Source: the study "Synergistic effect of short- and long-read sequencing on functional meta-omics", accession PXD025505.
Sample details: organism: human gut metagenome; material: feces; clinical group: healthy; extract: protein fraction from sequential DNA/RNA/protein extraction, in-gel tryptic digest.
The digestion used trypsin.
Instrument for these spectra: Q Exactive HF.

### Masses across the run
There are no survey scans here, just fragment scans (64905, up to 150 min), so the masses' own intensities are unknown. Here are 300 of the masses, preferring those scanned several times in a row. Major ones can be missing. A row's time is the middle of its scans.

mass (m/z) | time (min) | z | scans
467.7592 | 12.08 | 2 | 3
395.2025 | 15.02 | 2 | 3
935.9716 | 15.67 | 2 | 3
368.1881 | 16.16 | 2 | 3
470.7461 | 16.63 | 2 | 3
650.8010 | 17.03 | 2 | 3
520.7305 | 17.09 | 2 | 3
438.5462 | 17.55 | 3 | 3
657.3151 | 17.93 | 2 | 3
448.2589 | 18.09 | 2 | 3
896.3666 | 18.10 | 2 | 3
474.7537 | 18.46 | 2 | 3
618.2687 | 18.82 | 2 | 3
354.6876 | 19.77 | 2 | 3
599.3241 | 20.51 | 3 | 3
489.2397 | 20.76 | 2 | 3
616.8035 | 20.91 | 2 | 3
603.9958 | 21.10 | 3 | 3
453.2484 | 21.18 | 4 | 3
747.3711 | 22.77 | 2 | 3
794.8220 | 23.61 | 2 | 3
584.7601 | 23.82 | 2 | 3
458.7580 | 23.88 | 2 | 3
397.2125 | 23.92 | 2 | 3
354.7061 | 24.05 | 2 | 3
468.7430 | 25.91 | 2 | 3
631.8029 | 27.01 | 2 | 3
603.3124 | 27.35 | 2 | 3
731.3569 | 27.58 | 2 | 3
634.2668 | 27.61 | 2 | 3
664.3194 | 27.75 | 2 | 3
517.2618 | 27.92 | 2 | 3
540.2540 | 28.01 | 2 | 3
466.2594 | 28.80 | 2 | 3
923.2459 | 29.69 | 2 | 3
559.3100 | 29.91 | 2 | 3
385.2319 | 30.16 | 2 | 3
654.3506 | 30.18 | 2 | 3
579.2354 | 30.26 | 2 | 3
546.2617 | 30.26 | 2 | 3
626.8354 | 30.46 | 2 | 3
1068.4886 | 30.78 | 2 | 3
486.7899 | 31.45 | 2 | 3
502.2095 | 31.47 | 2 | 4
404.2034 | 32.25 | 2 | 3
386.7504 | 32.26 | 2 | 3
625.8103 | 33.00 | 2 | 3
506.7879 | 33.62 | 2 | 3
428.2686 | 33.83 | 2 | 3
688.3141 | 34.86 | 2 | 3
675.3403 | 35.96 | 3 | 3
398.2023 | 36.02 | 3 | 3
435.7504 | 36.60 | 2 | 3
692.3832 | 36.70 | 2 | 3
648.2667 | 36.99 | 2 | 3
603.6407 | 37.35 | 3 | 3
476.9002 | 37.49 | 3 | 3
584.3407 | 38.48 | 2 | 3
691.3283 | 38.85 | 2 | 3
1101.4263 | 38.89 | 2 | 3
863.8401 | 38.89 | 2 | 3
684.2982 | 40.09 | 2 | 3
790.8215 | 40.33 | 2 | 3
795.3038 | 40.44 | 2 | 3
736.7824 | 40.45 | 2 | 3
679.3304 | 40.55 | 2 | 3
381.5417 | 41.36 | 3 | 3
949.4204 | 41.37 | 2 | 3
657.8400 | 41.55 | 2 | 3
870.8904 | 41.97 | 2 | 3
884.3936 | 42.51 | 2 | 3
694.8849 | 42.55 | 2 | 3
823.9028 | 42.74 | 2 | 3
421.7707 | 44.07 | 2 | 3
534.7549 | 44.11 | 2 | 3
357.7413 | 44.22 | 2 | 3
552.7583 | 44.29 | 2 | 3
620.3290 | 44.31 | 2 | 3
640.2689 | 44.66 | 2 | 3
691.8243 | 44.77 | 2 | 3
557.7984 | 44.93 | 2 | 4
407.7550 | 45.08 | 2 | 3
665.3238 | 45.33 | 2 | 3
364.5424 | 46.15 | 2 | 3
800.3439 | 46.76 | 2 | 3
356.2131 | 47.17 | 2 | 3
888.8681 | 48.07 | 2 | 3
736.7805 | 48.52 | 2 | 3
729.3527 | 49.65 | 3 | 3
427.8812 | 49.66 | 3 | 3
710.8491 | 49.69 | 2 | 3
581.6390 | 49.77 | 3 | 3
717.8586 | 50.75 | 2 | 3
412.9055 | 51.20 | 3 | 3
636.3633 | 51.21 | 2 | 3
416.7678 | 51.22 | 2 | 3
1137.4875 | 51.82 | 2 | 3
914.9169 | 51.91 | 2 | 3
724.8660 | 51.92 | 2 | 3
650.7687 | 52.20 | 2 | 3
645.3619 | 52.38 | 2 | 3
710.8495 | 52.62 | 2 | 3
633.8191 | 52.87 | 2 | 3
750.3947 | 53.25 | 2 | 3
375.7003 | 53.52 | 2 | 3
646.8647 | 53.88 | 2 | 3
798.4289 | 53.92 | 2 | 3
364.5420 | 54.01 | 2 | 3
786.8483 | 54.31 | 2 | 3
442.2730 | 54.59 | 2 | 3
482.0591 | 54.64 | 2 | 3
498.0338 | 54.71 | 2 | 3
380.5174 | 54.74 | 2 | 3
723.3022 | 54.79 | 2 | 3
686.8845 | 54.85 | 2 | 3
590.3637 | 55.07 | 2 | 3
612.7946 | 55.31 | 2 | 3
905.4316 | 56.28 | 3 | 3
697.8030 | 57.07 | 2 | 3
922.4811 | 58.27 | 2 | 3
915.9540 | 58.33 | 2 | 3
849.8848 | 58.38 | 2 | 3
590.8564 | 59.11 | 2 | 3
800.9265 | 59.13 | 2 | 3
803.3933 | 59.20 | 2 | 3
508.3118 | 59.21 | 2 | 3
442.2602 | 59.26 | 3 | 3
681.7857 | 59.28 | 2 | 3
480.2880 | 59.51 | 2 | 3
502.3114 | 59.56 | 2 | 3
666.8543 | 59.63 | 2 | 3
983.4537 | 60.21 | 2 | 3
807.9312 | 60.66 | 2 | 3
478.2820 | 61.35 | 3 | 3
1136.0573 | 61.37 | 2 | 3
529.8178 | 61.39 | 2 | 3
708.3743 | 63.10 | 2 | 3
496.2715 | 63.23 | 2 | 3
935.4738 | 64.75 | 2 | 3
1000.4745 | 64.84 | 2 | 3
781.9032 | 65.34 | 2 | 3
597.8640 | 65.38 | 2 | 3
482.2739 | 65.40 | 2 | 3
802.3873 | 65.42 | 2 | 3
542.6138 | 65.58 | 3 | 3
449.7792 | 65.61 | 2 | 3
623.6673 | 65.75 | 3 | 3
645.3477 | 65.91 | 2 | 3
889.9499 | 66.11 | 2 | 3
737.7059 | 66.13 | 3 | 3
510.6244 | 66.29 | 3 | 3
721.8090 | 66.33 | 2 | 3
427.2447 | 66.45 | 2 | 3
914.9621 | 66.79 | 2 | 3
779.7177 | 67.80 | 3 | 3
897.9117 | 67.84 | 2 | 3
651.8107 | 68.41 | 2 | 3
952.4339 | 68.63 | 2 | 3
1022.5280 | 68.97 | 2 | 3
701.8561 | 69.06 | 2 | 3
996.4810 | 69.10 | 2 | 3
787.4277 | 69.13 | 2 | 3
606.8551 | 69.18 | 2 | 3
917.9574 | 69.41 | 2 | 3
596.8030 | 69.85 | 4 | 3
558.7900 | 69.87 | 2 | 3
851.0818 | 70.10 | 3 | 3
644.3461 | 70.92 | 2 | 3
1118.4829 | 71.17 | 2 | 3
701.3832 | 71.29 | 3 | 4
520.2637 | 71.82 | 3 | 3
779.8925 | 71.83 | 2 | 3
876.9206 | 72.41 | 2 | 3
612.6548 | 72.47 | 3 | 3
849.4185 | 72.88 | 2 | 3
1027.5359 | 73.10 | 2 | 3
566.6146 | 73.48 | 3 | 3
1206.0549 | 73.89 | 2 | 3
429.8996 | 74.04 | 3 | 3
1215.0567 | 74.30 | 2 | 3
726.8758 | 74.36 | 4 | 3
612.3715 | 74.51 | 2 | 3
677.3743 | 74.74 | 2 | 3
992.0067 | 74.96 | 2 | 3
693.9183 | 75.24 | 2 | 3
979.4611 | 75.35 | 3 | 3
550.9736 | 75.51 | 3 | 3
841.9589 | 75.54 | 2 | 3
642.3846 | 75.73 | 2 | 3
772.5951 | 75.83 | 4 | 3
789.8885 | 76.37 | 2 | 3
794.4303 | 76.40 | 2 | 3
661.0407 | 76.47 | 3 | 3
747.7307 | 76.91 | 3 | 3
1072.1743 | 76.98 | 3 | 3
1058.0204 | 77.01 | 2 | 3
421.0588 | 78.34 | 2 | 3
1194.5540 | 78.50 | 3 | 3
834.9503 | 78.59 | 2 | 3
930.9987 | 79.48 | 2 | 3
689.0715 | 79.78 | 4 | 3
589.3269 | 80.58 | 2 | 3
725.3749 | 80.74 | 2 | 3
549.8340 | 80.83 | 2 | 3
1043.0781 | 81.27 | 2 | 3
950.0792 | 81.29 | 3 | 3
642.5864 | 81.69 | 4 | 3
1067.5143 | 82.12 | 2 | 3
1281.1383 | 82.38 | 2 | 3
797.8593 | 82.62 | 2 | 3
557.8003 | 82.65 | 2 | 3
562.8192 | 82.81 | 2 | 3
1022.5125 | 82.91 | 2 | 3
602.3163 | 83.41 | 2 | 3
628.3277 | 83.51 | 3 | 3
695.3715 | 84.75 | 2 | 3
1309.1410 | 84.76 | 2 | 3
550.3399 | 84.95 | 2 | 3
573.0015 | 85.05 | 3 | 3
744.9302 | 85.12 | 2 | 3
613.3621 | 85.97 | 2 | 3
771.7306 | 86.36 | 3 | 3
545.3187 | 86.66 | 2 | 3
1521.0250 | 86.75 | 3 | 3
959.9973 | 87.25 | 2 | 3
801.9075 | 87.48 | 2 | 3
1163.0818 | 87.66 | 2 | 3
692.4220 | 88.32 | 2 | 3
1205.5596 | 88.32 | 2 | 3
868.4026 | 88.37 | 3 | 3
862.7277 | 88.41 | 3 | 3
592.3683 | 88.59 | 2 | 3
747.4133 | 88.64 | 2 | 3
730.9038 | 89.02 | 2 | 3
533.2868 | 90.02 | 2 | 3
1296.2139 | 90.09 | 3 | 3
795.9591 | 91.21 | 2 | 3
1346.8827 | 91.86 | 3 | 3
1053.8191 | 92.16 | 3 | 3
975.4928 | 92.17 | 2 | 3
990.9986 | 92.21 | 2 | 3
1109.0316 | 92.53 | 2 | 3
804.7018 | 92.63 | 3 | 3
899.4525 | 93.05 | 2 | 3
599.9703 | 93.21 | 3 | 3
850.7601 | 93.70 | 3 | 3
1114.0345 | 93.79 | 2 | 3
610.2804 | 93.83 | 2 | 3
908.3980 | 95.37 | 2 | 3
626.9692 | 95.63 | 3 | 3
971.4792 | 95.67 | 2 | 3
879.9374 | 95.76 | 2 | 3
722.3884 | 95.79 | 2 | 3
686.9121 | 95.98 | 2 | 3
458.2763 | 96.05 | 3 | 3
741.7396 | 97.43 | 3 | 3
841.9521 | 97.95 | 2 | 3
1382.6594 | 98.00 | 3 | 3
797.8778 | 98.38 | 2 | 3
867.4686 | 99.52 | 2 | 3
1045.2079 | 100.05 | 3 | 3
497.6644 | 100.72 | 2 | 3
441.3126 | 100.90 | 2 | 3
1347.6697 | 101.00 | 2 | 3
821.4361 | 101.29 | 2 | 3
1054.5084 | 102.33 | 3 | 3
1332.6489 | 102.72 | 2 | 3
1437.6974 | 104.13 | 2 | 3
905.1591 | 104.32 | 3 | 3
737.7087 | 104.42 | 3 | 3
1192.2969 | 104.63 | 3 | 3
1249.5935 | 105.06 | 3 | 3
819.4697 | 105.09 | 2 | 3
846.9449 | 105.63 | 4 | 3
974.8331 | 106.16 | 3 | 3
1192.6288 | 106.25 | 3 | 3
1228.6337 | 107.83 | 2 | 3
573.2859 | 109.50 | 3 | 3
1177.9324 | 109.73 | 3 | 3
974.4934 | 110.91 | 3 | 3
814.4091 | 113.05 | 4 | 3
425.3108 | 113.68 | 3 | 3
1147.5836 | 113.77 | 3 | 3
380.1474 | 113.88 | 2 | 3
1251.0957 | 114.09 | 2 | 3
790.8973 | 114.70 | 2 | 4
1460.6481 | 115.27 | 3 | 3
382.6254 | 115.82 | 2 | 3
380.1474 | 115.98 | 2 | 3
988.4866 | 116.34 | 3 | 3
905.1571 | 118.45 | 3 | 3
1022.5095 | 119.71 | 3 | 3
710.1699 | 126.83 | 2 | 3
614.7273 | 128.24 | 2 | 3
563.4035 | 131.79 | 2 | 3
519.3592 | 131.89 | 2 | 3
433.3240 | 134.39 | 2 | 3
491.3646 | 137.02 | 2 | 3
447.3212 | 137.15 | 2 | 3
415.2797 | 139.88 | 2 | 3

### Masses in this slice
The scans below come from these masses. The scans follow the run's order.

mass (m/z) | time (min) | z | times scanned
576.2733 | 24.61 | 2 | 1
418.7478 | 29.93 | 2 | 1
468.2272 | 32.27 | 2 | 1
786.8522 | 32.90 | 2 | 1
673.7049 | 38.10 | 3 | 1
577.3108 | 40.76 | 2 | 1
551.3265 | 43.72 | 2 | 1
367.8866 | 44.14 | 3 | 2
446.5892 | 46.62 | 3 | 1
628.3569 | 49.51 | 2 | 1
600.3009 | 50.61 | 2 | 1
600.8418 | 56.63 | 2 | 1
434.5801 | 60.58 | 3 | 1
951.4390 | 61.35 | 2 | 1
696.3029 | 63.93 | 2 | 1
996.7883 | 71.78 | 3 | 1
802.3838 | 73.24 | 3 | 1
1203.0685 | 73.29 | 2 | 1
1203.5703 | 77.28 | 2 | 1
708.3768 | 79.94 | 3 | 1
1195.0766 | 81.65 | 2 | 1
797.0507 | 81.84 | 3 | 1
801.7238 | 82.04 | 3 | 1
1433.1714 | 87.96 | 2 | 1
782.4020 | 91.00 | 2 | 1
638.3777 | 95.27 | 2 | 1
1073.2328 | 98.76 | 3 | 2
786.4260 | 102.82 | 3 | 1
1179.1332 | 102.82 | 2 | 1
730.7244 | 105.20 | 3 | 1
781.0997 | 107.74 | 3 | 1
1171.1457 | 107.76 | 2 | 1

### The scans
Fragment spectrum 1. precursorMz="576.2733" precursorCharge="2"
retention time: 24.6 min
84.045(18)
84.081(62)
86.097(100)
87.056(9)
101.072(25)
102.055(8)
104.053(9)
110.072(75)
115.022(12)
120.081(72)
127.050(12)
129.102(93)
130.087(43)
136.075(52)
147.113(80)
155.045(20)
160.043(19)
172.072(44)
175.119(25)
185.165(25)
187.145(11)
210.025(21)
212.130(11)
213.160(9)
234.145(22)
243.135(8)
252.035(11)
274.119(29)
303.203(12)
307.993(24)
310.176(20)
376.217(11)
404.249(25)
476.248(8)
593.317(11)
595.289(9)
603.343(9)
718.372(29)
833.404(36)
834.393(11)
Peak assignments: y1-H2O 129.102 | y1 147.113 | immonium F 120.081 | immonium K-NH3 84.081 | b2 172.072 | y1-NH3 130.087 | y8 833.404 | y7 718.372 | y4 404.249 | immonium Q 101.072 | b2-NH3 155.045 | immonium Q-NH3 84.045 | y3 303.203 | immonium N 87.056 | y6 603.343
ID: GNFDDAQTGVK
Posterior probability: 90%
Next best: n/a

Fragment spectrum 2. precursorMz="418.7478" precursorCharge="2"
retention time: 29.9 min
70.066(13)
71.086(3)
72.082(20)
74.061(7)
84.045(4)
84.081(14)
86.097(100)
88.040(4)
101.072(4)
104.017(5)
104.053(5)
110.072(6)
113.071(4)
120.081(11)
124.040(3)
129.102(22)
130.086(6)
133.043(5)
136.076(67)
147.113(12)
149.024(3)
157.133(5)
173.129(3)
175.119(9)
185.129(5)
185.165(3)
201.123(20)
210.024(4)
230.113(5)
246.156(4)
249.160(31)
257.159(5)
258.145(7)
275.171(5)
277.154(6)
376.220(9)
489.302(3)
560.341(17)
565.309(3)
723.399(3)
Peak assignments: immonium L/I 86.097 | immonium Y 136.076 | a2 249.160 | y1-H2O 129.102 | y5 560.341 | immonium K-NH3 84.081 | y1 147.113 | y3 376.220 | immonium T 74.061 | y2-NH3 258.145 | b2 277.154 | y1-NH3 130.086 | int TQ 230.113 | int AL-CO 157.133 | y2 275.171 | y2-H2O 257.159 | int AL 185.129 | immonium Q-NH3 84.045 | immonium Q 101.072 | y6 723.399 | y4 489.302
ID: LYALTQK
Posterior probability: 99%
Next best: n/a

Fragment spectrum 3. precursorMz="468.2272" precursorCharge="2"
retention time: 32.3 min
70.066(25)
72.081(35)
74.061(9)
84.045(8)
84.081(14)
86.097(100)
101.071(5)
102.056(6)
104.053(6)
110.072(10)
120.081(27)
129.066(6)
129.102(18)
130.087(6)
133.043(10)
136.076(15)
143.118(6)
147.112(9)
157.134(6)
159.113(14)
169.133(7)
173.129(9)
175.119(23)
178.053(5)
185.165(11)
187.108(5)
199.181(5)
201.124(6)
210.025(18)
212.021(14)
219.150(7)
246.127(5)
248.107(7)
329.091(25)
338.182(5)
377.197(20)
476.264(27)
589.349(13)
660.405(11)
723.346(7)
Peak assignments: immonium L/I 86.097 | immonium V 72.081 | y4 476.264 | b3-H2O 329.091 | y1 175.119 | y3 377.197 | y5 589.349 | immonium C(cam) 133.043 | immonium E-H2O 84.045 | a1 102.056 | immonium M 104.053
ID: EGC[+57.0215]IVAMR
Posterior probability: 98%
Next best: n/a

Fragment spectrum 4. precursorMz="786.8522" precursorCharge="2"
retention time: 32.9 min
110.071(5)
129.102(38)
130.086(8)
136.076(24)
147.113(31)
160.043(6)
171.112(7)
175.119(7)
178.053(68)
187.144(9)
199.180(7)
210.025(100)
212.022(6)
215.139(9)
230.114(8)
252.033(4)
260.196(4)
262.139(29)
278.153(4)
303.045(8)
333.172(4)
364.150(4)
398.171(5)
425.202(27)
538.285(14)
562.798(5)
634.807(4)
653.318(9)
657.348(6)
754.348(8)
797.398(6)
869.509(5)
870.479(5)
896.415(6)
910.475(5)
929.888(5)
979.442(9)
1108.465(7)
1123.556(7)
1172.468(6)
Peak assignments: y1-H2O 129.102 | y1 147.113 | y2 262.139 | y3 425.202 | immonium Y 136.076 | y4 538.285 | y5 653.318 | y1-NH3 130.086 | parent-CH4SO^2+ 754.348 | b2 171.112 | y9 1172.468
ID: IGTQEM[+15.9949]NEDIYDK with an M+1 precursor
Posterior probability: 99%
Next best: n/a

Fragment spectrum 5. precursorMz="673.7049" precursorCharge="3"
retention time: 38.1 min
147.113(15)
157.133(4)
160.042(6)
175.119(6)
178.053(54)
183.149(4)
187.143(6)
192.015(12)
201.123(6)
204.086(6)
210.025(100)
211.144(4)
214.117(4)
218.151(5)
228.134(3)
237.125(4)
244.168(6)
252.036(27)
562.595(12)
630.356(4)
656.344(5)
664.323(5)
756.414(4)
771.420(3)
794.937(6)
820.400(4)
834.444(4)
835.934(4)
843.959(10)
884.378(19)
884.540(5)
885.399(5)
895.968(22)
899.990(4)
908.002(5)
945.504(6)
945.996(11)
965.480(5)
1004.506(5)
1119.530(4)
Peak assignments: y1 147.113 | y2-NH3 201.123 | y4^2+ 244.168 | y2 218.151 | b15-NH3^2+ 835.934 | b2 228.134
ID: VQLVGDDLFVTNTERLAK with an M+1 precursor
Posterior probability: 30%
Next best: n/a

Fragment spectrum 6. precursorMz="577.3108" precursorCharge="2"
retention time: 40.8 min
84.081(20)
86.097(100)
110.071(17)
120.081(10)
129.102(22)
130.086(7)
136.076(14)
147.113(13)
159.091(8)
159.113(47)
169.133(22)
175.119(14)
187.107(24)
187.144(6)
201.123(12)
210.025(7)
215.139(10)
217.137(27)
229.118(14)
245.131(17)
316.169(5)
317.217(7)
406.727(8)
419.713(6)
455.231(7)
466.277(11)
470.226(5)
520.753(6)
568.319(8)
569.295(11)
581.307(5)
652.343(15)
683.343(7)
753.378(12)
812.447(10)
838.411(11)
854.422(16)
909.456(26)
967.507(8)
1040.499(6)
Peak assignments: immonium L/I 86.097 | a2 159.113 | b2 187.107 | y1-H2O 129.102 | immonium K-NH3 84.081 | y8 854.422 | immonium Y 136.076 | y1 147.113 | y7 753.378 | int IT 215.139 | y9 967.507 | y1-NH3 130.086 | y3 317.217 | int IT-CO 187.144
ID: SVITSDYAAVK
Posterior probability: 99%
Next best: n/a
Likely interfering peptide: IMAWADKYR, charge 2, m/z 577.30; its peaks: y1 175.119 | b2 245.131 | b3 316.169 | y3 466.277 | y4 581.307 | y5 652.343 | y7 909.456 | y8 1040.499

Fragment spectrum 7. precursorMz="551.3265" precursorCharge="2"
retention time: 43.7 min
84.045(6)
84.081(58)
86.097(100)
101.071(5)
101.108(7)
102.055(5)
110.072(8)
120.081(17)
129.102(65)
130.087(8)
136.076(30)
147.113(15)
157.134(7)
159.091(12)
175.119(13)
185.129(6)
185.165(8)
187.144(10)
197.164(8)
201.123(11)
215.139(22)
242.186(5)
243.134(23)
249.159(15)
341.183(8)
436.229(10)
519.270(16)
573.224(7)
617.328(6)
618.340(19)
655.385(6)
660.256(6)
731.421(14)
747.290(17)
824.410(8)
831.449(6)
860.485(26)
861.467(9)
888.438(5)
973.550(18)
Peak assignments: immonium L/I 86.097 | immonium K-NH3 84.081 | y6 618.340 | y9 973.550 | y5 519.270 | y7 731.421 | y1 175.119 | a1 101.108 | immonium E-H2O 84.045 | immonium E 102.055 | b2 242.186
ID: KLEIVGVGMR
Posterior probability: 99%
Next best: n/a

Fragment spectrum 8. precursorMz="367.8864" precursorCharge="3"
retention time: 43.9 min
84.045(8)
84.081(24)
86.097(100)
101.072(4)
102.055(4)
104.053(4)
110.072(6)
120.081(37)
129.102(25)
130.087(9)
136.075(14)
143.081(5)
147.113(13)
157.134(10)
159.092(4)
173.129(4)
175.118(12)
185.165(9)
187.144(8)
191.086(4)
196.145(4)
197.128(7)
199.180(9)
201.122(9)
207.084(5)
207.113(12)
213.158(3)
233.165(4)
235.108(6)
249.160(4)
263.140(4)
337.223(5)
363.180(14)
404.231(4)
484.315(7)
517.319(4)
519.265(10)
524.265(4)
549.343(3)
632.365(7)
Peak assignments: immonium L/I 86.097 | immonium K-NH3 84.081 | y3 363.180 | y1 175.118 | y5 519.265 | immonium E-H2O 84.045 | b4 484.315 | immonium M 104.053 | immonium E 102.055
ID: KLEIVGVGMR
Posterior probability: 90%
Next best: n/a

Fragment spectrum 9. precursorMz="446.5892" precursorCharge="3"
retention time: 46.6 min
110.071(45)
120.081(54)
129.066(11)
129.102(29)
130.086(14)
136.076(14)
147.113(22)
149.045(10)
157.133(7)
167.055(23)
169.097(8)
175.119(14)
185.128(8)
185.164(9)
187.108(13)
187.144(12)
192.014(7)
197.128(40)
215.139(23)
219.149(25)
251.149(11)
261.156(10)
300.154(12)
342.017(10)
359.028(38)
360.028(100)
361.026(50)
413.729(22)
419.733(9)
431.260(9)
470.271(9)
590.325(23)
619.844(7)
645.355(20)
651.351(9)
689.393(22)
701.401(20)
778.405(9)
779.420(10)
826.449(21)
Peak assignments: immonium H 110.071 | y5 590.325 | y7^2+ 413.729 | y6 689.393 | y7 826.449 | y1 175.119 | a2 187.108 | int DAL 300.154 | y8^2+ 470.271 | y11^2+ 619.844
ID: VDALLHVSQISR
Posterior probability: 99%
Next best: n/a

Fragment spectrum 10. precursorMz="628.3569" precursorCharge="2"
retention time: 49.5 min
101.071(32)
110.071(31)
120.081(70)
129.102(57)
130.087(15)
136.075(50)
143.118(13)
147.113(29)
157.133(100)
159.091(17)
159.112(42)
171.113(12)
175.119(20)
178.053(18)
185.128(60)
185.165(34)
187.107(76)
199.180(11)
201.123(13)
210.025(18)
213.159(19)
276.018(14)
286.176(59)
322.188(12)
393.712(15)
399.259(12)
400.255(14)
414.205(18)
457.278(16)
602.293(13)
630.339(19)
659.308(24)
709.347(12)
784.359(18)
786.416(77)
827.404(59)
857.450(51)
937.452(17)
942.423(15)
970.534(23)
Peak assignments: y8 786.416 | b2 187.107 | b3 286.176 | y1-H2O 129.102 | y9 857.450 | a2 159.112 | y1 147.113 | y10 970.534 | y5 457.278 | y8^2+ 393.712 | y1-NH3 130.087 | y4 400.255 | b4 399.259
ID: SVVIAPTMGPGVK
Posterior probability: 99%
Next best: n/a

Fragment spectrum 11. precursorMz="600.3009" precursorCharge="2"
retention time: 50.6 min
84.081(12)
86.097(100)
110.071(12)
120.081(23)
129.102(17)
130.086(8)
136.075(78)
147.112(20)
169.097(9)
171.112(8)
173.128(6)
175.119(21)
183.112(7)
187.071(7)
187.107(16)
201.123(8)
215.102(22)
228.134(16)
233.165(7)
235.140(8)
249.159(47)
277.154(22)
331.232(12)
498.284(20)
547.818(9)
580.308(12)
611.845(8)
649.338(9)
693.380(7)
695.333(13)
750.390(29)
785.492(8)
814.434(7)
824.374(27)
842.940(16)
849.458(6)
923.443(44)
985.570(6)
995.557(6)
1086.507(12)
Peak assignments: immonium L/I 86.097 | immonium Y 136.075 | a2 249.159 | y7 923.443 | y6 824.374 | b2 277.154 | y1 175.119 | y5 695.333 | y8 1086.507 | y4 580.308
ID: IYVEDEYIR
Posterior probability: 99%
Next best: n/a

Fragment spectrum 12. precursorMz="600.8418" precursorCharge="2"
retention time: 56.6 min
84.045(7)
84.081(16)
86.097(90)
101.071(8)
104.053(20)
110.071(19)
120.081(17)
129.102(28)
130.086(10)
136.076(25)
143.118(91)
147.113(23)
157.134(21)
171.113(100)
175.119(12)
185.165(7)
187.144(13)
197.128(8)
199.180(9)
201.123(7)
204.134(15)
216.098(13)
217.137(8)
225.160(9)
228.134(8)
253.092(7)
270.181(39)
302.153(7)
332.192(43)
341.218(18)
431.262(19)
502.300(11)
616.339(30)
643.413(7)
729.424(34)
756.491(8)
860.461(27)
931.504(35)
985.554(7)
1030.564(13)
Peak assignments: b2 171.113 | a2 143.118 | immonium L/I 86.097 | y4 332.192 | b3 270.181 | y10 931.504 | y8 729.424 | y7 616.339 | y1-H2O 129.102 | y9 860.461 | y1 147.113 | immonium M 104.053 | y5 431.262 | b4 341.218 | immonium K-NH3 84.081 | y2 204.134 | y11 1030.564 | y6 502.300 | y1-NH3 130.086 | int LN 228.134 | int VAM 302.153
ID: AVVAMLNAVGAGK
Posterior probability: 99%
Next best: n/a

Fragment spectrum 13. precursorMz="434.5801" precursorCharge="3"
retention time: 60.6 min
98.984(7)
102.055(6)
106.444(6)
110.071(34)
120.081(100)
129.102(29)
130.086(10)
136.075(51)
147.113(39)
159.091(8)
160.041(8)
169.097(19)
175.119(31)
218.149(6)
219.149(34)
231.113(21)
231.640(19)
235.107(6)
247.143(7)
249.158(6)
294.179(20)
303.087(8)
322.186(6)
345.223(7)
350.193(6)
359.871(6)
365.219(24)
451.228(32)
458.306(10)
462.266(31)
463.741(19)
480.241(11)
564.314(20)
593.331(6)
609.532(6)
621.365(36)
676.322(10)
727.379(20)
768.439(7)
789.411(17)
Peak assignments: immonium F 120.081 | immonium Y 136.075 | y1 147.113 | immonium H 110.071 | b4 451.228 | y4 462.266 | y1-H2O 129.102 | y3 365.219 | y2 294.179 | b6 727.379 | b5 564.314 | int PA 169.097 | y4^2+ 231.640 | y1-NH3 130.086 | immonium E 102.055 | b3 322.186
ID: ALHEIYLPAFK
Posterior probability: 99%
Next best: n/a

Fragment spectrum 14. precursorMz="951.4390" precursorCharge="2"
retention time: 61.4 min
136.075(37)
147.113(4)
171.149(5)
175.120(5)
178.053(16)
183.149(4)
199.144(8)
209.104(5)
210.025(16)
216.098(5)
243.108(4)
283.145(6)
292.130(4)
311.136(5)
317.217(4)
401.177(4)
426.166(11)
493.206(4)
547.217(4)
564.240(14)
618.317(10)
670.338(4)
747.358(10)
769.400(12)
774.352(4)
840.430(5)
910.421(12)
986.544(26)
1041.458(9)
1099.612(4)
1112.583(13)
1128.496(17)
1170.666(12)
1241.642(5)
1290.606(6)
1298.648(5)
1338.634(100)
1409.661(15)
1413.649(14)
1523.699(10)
Peak assignments: y11 1338.634 | immonium Y 136.075 | y9 1128.496 | y12 1409.661 | b5 564.240 | y13 1523.699 | y5 618.317 | int SQ 216.098 | int SQNA 401.177 | int QN 243.108 | b5-NH3 547.217 | y1 147.113 | b4 493.206
ID: YSQNAPLTMYDEVNT[+27.9949]K
Posterior probability: 35%
Next best: n/a

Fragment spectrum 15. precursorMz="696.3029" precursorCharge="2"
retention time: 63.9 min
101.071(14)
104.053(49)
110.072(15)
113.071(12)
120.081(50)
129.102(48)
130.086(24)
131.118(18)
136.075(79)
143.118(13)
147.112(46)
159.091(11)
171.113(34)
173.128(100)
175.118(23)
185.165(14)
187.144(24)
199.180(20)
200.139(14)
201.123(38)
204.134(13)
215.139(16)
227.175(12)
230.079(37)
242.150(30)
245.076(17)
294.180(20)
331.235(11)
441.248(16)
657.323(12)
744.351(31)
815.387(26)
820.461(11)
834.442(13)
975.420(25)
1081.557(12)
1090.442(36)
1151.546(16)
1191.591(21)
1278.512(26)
Peak assignments: immonium F 120.081 | immonium M 104.053 | y1-H2O 129.102 | y1 147.112 | y9 1090.442 | b2 171.113 | y6 744.351 | y7 815.387 | y11 1278.512 | y8 975.420 | y1-NH3 130.086 | y2 294.180 | y3 441.248 | a2 143.118 | y5 657.323
ID: IGMDC[+57.0215]ASSEFFK
Posterior probability: 99%
Next best: n/a

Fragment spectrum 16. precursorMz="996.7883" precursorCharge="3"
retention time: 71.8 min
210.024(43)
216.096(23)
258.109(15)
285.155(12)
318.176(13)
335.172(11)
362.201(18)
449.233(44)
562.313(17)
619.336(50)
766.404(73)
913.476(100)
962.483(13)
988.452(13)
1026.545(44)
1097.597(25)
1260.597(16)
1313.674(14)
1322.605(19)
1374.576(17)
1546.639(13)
Peak assignments: y9 913.476 | y8 766.404 | y7 619.336 | y10 1026.545 | y5 449.233 | y11 1097.597 | int NT 216.096 | y4 362.201 | y6 562.313 | int FGL 318.176 | y19-H2O^2+ 962.483 | int LNG 285.155
ID: GMASMHC[+57.0215]SANTDLNGENTAIFFGLSGTGK
Posterior probability: 90%
Next best: n/a

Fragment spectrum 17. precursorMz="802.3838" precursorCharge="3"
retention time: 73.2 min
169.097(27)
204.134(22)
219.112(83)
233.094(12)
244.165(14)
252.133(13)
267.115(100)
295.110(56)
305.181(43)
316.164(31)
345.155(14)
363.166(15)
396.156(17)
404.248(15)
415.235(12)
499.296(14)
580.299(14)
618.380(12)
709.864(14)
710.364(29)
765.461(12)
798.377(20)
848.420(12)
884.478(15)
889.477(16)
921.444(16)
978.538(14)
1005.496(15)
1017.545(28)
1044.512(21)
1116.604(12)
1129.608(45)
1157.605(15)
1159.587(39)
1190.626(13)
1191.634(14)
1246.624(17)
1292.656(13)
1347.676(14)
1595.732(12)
Peak assignments: a2 267.115 | int AF 219.112 | b2 295.110 | y3 305.181 | y10 1159.587 | int PAF 316.164 | int PA 169.097 | y2 204.134 | y9-H2O 1044.512 | y14^2+ 798.377 | y11 1246.624 | b3 396.156 | y16^2+ 921.444 | y18^2+ 1005.496 | y4 404.248 | y10^2+ 580.299 | y12 1347.676 | y6 618.380 | y14 1595.732 | y7 765.461 | int PAFV 415.235 | int MT 233.094
ID: YMTPAFVTM[+15.9949]TSPC[+57.0215]HFTLVTGK
Posterior probability: 99%
Next best: n/a

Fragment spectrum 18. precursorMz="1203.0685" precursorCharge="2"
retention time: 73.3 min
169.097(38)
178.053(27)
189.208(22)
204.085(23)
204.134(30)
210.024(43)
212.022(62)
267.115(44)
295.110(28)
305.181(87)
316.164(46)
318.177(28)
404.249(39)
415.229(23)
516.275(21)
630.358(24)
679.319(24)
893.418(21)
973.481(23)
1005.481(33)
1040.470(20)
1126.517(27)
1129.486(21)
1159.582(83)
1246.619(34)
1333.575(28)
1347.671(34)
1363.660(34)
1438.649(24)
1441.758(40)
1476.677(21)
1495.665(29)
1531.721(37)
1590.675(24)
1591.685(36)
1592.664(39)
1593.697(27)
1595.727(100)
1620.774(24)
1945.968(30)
Same neutral mass as scan 17, at another charge and at about the same time. Recurring here: that scan's y2, y3, y4, y10, y11, y12, y14 and y18^2+.
Peak assignments: y14 1595.727 | y3 305.181 | y10 1159.582 | int PAF 316.164 | a2 267.115 | y4 404.249 | int PA 169.097 | y11 1246.619 | y12 1347.671 | y18^2+ 1005.481 | y18-CH4SO 1945.968 | y2 204.134 | b2 295.110 | int PAFV 415.229 | b8-H2O 893.418 | y13-H2O 1476.677 | int PAFVT 516.275
ID: YMTPAFVTM[+15.9949]TSPC[+57.0215]HFTLVTGK
Posterior probability: 90%
Next best: n/a

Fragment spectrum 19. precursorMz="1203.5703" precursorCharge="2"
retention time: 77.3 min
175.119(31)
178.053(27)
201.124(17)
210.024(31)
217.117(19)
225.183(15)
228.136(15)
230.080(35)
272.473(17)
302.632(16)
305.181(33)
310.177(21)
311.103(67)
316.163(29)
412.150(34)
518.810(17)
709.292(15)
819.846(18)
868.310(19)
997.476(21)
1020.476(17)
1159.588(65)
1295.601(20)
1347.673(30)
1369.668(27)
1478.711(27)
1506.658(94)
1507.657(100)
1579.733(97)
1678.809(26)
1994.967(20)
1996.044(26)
Peak assignments: y14 1579.733 | b2 311.103 | y10 1159.588 | b3 412.150 | y3 305.181 | y12 1347.673 | int PAF 316.163 | y13 1478.711 | y15 1678.809 | y18^2+ 997.476 | b6-H2O 709.292
ID: YM[+15.9949]TPAFVTMTSPC[+57.0215]HFTLVTGK with an M+1 precursor
Posterior probability: 90%
Next best: n/a

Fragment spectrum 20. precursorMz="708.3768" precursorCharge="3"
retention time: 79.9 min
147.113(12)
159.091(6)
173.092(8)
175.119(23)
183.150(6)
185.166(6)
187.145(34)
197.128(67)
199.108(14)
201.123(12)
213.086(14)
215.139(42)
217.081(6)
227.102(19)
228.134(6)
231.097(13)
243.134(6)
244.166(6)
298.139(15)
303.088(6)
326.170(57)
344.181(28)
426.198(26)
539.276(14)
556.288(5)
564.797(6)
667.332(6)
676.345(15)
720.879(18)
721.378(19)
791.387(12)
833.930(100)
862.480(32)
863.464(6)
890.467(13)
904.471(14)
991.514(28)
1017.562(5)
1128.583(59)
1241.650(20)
Peak assignments: y14^2+ 833.930 | b2-H2O 197.128 | y9 1128.583 | b3-H2O 326.170 | b2 215.139 | a2 187.145 | y7 862.480 | b3 344.181 | y8 991.514 | int PEAQ 426.198 | y1 175.119 | y10 1241.650 | int PE 227.102 | y12^2+ isotope 721.378 | y12^2+ 720.879 | int PEAQIH 676.345 | int PEA 298.139 | int PE-CO 199.108 | int TE-H2O 213.086 | int TE 231.097 | y15^2+ 890.467 | y9^2+ 564.797 | int EI 243.134 | y9-NH3^2+ 556.288
ID: LTEIPEAQIHEGFQELLR
Posterior probability: 99%
Next best: n/a

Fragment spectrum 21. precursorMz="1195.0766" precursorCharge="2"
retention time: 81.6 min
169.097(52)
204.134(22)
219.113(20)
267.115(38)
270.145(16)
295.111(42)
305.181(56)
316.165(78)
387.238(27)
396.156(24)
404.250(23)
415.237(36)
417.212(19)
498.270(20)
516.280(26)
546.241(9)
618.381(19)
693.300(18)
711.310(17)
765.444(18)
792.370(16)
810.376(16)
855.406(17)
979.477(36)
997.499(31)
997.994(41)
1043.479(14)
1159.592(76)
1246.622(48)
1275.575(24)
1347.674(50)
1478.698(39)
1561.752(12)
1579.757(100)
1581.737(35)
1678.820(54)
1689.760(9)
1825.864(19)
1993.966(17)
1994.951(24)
Relative to scan 18, this peptide measures about 15.98 Da lighter. The peaks in common include scan 18's b2, y2, y3, y4, y10, y11 and y12. Moved by the same mass, divided by the ion's charge: scan 18's y14 to 1579.757, y18^2+ to 997.499.
Peak assignments: y14 1579.757 | int PAF 316.165 | y10 1159.592 | y3 305.181 | y15 1678.820 | int PA 169.097 | y12 1347.674 | y11 1246.622 | b2 295.111 | y18^2+ isotope 997.994 | y13 1478.698 | a2 267.115 | y18^2+ 997.499 | int PAFVT 516.280 | b3 396.156 | y4 404.250 | y2 204.134 | int AF 219.113 | y16 1825.864 | int TPAF 417.212 | y6 618.381 | b6-H2O 693.300 | y7 765.444 | b6 711.310 | y18 1993.966 | b7 810.376 | b7-H2O 792.370 | int TPA 270.145 | y14-H2O 1561.752 | b5-H2O 546.241
ID: YMTPAFVTMTSPC[+57.0215]HFTLVTGK
Posterior probability: 99%
Next best: n/a

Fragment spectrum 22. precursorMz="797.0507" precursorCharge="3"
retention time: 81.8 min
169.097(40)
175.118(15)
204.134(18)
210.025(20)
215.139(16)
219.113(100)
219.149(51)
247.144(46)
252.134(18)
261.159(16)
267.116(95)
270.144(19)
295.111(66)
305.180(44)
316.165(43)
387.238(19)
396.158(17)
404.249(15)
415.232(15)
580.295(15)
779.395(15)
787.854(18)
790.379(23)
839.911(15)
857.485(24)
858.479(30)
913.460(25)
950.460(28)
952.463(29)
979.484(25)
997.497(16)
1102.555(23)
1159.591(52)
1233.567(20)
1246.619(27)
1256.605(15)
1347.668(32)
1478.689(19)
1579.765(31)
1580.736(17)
The same neutral mass as scan 21, in a different charge state and at about the same time. The peaks in common include that scan's y3, y4, y10, y11, y12, y13, y14 and y18^2+.
Peak assignments: int AF 219.113 | a2 267.116 | b2 295.111 | y10 1159.591 | int FV-CO 219.149 | int FV 247.144 | y3 305.180 | int PAF 316.165 | int PA 169.097 | y12 1347.668 | y14 1579.765 | y11 1246.619 | y16^2+ 913.460 | y14^2+ 790.379 | y13 1478.689 | int TPA 270.144 | y2 204.134 | int TPA-H2O 252.134 | b3 396.158 | y18^2+ 997.497 | int TL 215.139 | y4 404.249 | y10^2+ 580.295 | y15^2+ 839.911 | int PAFV 415.232
ID: YMTPAFVTMTSPC[+57.0215]HFTLVTGK
Posterior probability: 99%
Next best: n/a

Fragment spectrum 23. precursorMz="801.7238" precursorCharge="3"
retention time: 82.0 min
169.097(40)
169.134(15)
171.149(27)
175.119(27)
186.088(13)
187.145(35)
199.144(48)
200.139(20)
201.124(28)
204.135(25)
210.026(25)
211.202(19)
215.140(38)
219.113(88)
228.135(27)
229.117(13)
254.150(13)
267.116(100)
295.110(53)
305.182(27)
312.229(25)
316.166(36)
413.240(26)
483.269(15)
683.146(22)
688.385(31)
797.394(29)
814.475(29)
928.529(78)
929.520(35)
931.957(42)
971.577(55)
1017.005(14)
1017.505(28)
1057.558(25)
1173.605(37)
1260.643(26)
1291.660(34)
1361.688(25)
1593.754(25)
Peak assignments: a2 267.116 | b2 295.110 | y10 1173.605 | int PAF 316.166 | y14^2+ 797.394 | y3 305.182 | y11 1260.643 | y12 1361.688 | y2 204.135 | y14 1593.754
ID: YMTPAFVTMTSPC[+71.0371]HFTLVTGK
Posterior probability: 35%
Next best: n/a

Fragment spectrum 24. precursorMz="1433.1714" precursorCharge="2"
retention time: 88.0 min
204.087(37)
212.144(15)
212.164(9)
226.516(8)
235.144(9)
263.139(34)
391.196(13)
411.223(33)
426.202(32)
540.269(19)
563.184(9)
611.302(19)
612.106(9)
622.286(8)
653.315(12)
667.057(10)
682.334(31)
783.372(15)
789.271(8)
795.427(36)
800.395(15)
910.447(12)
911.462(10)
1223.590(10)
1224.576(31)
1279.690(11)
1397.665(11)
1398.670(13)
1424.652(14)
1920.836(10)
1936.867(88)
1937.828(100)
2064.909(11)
Peak assignments: y16 1936.867 | y7 795.427 | b2 263.139 | y3 411.223 | b3 426.202 | y6 682.334 | y10 1224.576 | y4 540.269 | y5 611.302 | b6 800.395 | b6-NH3 783.372 | int YLN 391.196 | b11 isotope 1398.670 | y8 910.447 | b11 1397.665 | b7-NH3 911.462 | a2 235.144
ID: VYYLNFKPEQDQDWQDLAAEYTK with an M+1 precursor
Posterior probability: 60%
Next best: VYYLNFKPEQDQ[+0.9840]DWQDLAAEYTK, probability 20%; VYYLNFKPEQ[+0.9840]DQDWQDLAAEYTK, probability 15%

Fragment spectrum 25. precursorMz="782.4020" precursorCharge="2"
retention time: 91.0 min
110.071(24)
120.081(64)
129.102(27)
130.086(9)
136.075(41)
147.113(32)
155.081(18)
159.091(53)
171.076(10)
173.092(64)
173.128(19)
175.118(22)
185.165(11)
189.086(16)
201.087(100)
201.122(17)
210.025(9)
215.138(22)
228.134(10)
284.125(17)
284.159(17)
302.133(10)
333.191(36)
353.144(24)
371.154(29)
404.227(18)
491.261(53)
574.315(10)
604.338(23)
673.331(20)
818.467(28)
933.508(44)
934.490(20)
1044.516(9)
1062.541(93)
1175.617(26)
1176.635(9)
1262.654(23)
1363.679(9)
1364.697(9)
Peak assignments: b2 201.087 | y9 1062.541 | a2 173.092 | immonium W 159.091 | y4 491.261 | y8 933.508 | y2 333.191 | y1 147.113 | b4-H2O 371.154 | y7 818.467 | y1-H2O 129.102 | y10 1175.617 | y11 1262.654 | y5 604.338 | int TL 215.138 | int SI-CO 173.128 | y3 404.227 | int SI 201.122 | b3-H2O 284.125 | int TS 189.086 | b3 302.133 | int TS-H2O 171.076 | y9-H2O 1044.516 | y1-NH3 130.086
ID: AETSIEDTLLSAWK
Posterior probability: 99%
Next best: n/a

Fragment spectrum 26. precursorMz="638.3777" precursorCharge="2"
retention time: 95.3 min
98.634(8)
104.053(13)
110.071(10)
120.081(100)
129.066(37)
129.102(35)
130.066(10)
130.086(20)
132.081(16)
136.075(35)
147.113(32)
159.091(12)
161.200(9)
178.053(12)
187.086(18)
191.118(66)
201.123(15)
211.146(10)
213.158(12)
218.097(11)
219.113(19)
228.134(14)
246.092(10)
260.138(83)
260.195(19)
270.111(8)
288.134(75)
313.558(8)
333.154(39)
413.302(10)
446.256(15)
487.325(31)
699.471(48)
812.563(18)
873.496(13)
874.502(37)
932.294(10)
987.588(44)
Peak assignments: immonium F 120.081 | a2 191.118 | y7 699.471 | b3 333.154 | y1-H2O 129.102 | y1 147.113 | y5 487.325 | y1-NH3 130.086 | b2 219.113 | y2 260.195 | y8 812.563 | int LGG 228.134 | immonium M 104.053 | int IV 213.158 | int NM-CO 218.097 | int NM 246.092
ID: AFNMIVLGGLLK
Posterior probability: 99%
Next best: n/a

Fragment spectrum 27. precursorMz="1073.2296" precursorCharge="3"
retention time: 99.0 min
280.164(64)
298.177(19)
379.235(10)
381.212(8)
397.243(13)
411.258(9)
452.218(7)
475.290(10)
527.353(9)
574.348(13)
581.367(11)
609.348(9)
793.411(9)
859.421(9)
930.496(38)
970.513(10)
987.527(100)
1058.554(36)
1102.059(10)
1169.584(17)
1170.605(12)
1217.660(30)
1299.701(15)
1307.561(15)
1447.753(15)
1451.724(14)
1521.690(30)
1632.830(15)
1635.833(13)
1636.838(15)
Peak assignments: y9 987.527 | y8 930.496 | y10 1058.554 | b14 1521.690 | y11-NH3 1169.584 | b12 1307.561 | y12 1299.701 | int PVTV 397.243 | y5 574.348 | y4 475.290 | y9-NH3 970.513 | int VLTP 411.258
ID: VGM[+15.9949]TQIFNEDGVLTPVTVLQAGPC[+57.0215]VVTQVK with an M+1 precursor
Posterior probability: 60%
Next best: n/a

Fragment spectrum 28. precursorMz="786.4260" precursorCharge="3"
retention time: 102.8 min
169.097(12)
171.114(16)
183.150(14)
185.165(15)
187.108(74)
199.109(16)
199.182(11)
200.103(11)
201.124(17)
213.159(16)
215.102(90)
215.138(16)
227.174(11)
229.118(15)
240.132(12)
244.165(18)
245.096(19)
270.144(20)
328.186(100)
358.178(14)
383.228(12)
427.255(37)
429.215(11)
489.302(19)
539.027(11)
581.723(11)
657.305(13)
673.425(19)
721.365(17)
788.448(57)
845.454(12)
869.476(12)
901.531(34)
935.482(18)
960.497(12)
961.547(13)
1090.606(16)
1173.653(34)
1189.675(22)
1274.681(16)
Peak assignments: b3 328.186 | b2 215.102 | a2 187.108 | y7 788.448 | b4 427.255 | y8 901.531 | y12 1173.653 | int PM[+15.9949] 245.096 | y4 489.302 | y6 673.425 | int LD-CO 201.124 | y13 1274.681 | int VL 213.159 | int IT 215.138 | int VL-CO 185.165 | int LD 229.118 | int PM[+15.9949]L 358.178 | int PM[+15.9949]LA 429.215
ID: DVLVLDPM[+15.9949]LATGGSAIDAITQIK
Posterior probability: 90%
Next best: n/a

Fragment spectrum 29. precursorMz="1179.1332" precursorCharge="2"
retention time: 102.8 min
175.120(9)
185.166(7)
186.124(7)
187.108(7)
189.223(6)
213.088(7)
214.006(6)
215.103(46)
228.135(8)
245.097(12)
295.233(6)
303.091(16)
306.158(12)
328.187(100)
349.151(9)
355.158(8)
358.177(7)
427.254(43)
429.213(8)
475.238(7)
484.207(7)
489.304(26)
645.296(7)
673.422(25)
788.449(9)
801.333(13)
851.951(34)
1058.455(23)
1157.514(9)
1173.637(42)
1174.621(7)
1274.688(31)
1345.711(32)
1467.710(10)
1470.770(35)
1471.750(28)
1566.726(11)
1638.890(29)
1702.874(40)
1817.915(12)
Same neutral mass as scan 28, at another charge and at about the same time. Shared peaks include that scan's b2, b3, b4, y4, y6, y7, y12 and y13.
Peak assignments: b3 328.187 | b2 215.103 | b4 427.254 | y12 1173.637 | y17 1702.874 | y17^2+ 851.951 | y14 1345.711 | y13 1274.688 | y17-CH4SO 1638.890 | y4 489.304 | y6 673.422 | y18 1817.915 | y7 788.449 | int PM[+15.9949]LA 429.213 | a2 187.108 | int PM[+15.9949]L 358.177 | int DP 213.088
ID: DVLVLDPM[+15.9949]LATGGSAIDAITQIK
Posterior probability: 99%
Next best: n/a

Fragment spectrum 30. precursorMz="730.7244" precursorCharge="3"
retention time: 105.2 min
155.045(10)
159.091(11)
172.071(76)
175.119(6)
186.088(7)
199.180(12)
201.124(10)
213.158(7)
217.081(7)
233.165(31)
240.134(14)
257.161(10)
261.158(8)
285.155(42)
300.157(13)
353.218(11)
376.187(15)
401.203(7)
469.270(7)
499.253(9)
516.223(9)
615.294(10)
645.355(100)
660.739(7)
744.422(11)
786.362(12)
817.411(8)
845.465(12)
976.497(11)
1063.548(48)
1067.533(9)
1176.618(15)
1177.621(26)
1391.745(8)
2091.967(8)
Peak assignments: y6 645.355 | b2 172.071 | y10 1063.548 | b3 285.155 | y11 isotope 1177.621 | y11 1176.618 | int IAD 300.157 | y8 845.465 | y9 976.497 | y7 744.422 | int LS 201.124 | a3 257.161 | b2-NH3 155.045 | int ADIT 401.203 | int VL 213.158 | int TD 217.081 | b5 469.270
ID: GNLIADITDVLSMTVPGESKK with an M+2 precursor
Posterior probability: 90%
Next best: n/a

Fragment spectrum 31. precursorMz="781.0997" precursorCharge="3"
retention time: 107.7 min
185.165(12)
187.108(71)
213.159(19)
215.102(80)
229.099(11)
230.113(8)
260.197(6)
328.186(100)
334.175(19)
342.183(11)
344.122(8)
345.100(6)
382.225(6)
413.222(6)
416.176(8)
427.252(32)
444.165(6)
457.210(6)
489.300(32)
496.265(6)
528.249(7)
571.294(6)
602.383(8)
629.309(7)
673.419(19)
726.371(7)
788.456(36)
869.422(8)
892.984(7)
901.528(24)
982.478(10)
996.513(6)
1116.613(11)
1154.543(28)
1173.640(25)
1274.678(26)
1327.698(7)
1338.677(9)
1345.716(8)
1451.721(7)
Relative to scan 29, this peptide measures about 15.97 Da lighter. Shared peaks include scan 29's b3, b4, y4, y6, y7, y12, y13 and y14.
Peak assignments: b3 328.186 | b2 215.102 | a2 187.108 | y7 788.456 | y4 489.300 | b4 427.252 | y13 1274.678 | y12 1173.640 | y8 901.528 | y6 673.419 | int VL 213.159 | int VL-CO 185.165 | int PM 229.099 | int PML 342.183 | y11 1116.613 | y14 1345.716 | int DPM 344.122 | int TQ 230.113 | y5 602.383 | y14-H2O 1327.698 | int LDPM 457.210 | int PMLA 413.222 | y2 260.197
ID: DVLVLDPMLATGGSAIDAITQIK
Posterior probability: 90%
Next best: n/a

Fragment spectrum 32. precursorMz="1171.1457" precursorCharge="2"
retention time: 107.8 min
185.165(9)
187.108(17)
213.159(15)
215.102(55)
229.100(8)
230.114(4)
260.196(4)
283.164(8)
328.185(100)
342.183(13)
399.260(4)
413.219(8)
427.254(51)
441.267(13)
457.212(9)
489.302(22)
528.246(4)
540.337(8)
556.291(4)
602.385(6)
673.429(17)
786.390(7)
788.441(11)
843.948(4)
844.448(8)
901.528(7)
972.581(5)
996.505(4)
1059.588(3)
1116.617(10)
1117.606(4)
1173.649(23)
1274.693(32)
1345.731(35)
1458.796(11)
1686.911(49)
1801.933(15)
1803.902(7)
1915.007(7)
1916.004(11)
The same neutral mass as scan 31, in a different charge state and at about the same time. The peaks in common include that scan's y5, y6, y7, y8, y11, y12, y13 and y14.
Peak assignments: b3 328.185 | b2 215.102 | b4 427.254 | y17 1686.911 | y14 1345.731 | y13 1274.693 | y12 1173.649 | y4 489.302 | y6 673.429 | a2 187.108 | int VL 213.159 | y18 1801.933 | int PML 342.183 | int LVLD 441.267 | y15 1458.796 | y19 isotope 1916.004 | y7 788.441 | y11 1116.617 | int VL-CO 185.165 | int LDPM 457.212 | b5 540.337 | int PMLA 413.219 | y17^2+ isotope 844.448 | int PM 229.100 | y19 1915.007 | y8 901.528 | y5 602.385 | y9 972.581 | a4 399.260 | y17^2+ 843.948 | y2 260.196 | int TQ 230.114 | y10 1059.588
ID: DVLVLDPMLATGGSAIDAITQIK
Posterior probability: 90%
Next best: n/a

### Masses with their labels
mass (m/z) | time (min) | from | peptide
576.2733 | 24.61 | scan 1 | GNFDDAQTGVK
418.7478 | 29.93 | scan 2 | LYALTQK
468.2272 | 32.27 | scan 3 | EGC[+57.0215]IVAMR
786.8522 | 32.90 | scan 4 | IGTQEM[+15.9949]NEDIYDK with an M+1 precursor
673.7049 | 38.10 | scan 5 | VQLVGDDLFVTNTERLAK with an M+1 precursor (only a guess)
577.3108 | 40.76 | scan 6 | SVITSDYAAVK
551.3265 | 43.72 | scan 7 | KLEIVGVGMR
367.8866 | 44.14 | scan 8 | KLEIVGVGMR
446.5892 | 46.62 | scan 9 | VDALLHVSQISR
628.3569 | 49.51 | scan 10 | SVVIAPTMGPGVK
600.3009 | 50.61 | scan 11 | IYVEDEYIR
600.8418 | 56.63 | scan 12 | AVVAMLNAVGAGK
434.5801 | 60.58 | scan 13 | ALHEIYLPAFK
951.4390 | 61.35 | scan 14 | YSQNAPLTMYDEVNT[+27.9949]K (only a guess)
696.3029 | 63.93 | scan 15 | IGMDC[+57.0215]ASSEFFK
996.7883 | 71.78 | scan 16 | GMASMHC[+57.0215]SANTDLNGENTAIFFGLSGTGK
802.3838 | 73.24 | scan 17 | YMTPAFVTM[+15.9949]TSPC[+57.0215]HFTLVTGK
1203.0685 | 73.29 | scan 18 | YMTPAFVTM[+15.9949]TSPC[+57.0215]HFTLVTGK
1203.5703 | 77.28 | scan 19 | YM[+15.9949]TPAFVTMTSPC[+57.0215]HFTLVTGK with an M+1 precursor
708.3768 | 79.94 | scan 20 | LTEIPEAQIHEGFQELLR
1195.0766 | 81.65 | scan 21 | YMTPAFVTMTSPC[+57.0215]HFTLVTGK
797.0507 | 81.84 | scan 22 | YMTPAFVTMTSPC[+57.0215]HFTLVTGK
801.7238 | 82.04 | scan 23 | YMTPAFVTMTSPC[+71.0371]HFTLVTGK (only a guess)
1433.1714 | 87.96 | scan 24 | VYYLNFKPEQDQDWQDLAAEYTK with an M+1 precursor (uncertain)
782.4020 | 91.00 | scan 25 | AETSIEDTLLSAWK
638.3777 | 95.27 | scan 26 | AFNMIVLGGLLK
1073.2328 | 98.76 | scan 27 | VGM[+15.9949]TQIFNEDGVLTPVTVLQAGPC[+57.0215]VVTQVK with an M+1 precursor (uncertain)
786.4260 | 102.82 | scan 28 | DVLVLDPM[+15.9949]LATGGSAIDAITQIK
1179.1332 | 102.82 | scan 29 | DVLVLDPM[+15.9949]LATGGSAIDAITQIK
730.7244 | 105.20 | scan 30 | GNLIADITDVLSMTVPGESKK with an M+2 precursor
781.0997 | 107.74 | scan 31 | DVLVLDPMLATGGSAIDAITQIK
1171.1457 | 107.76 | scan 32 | DVLVLDPMLATGGSAIDAITQIK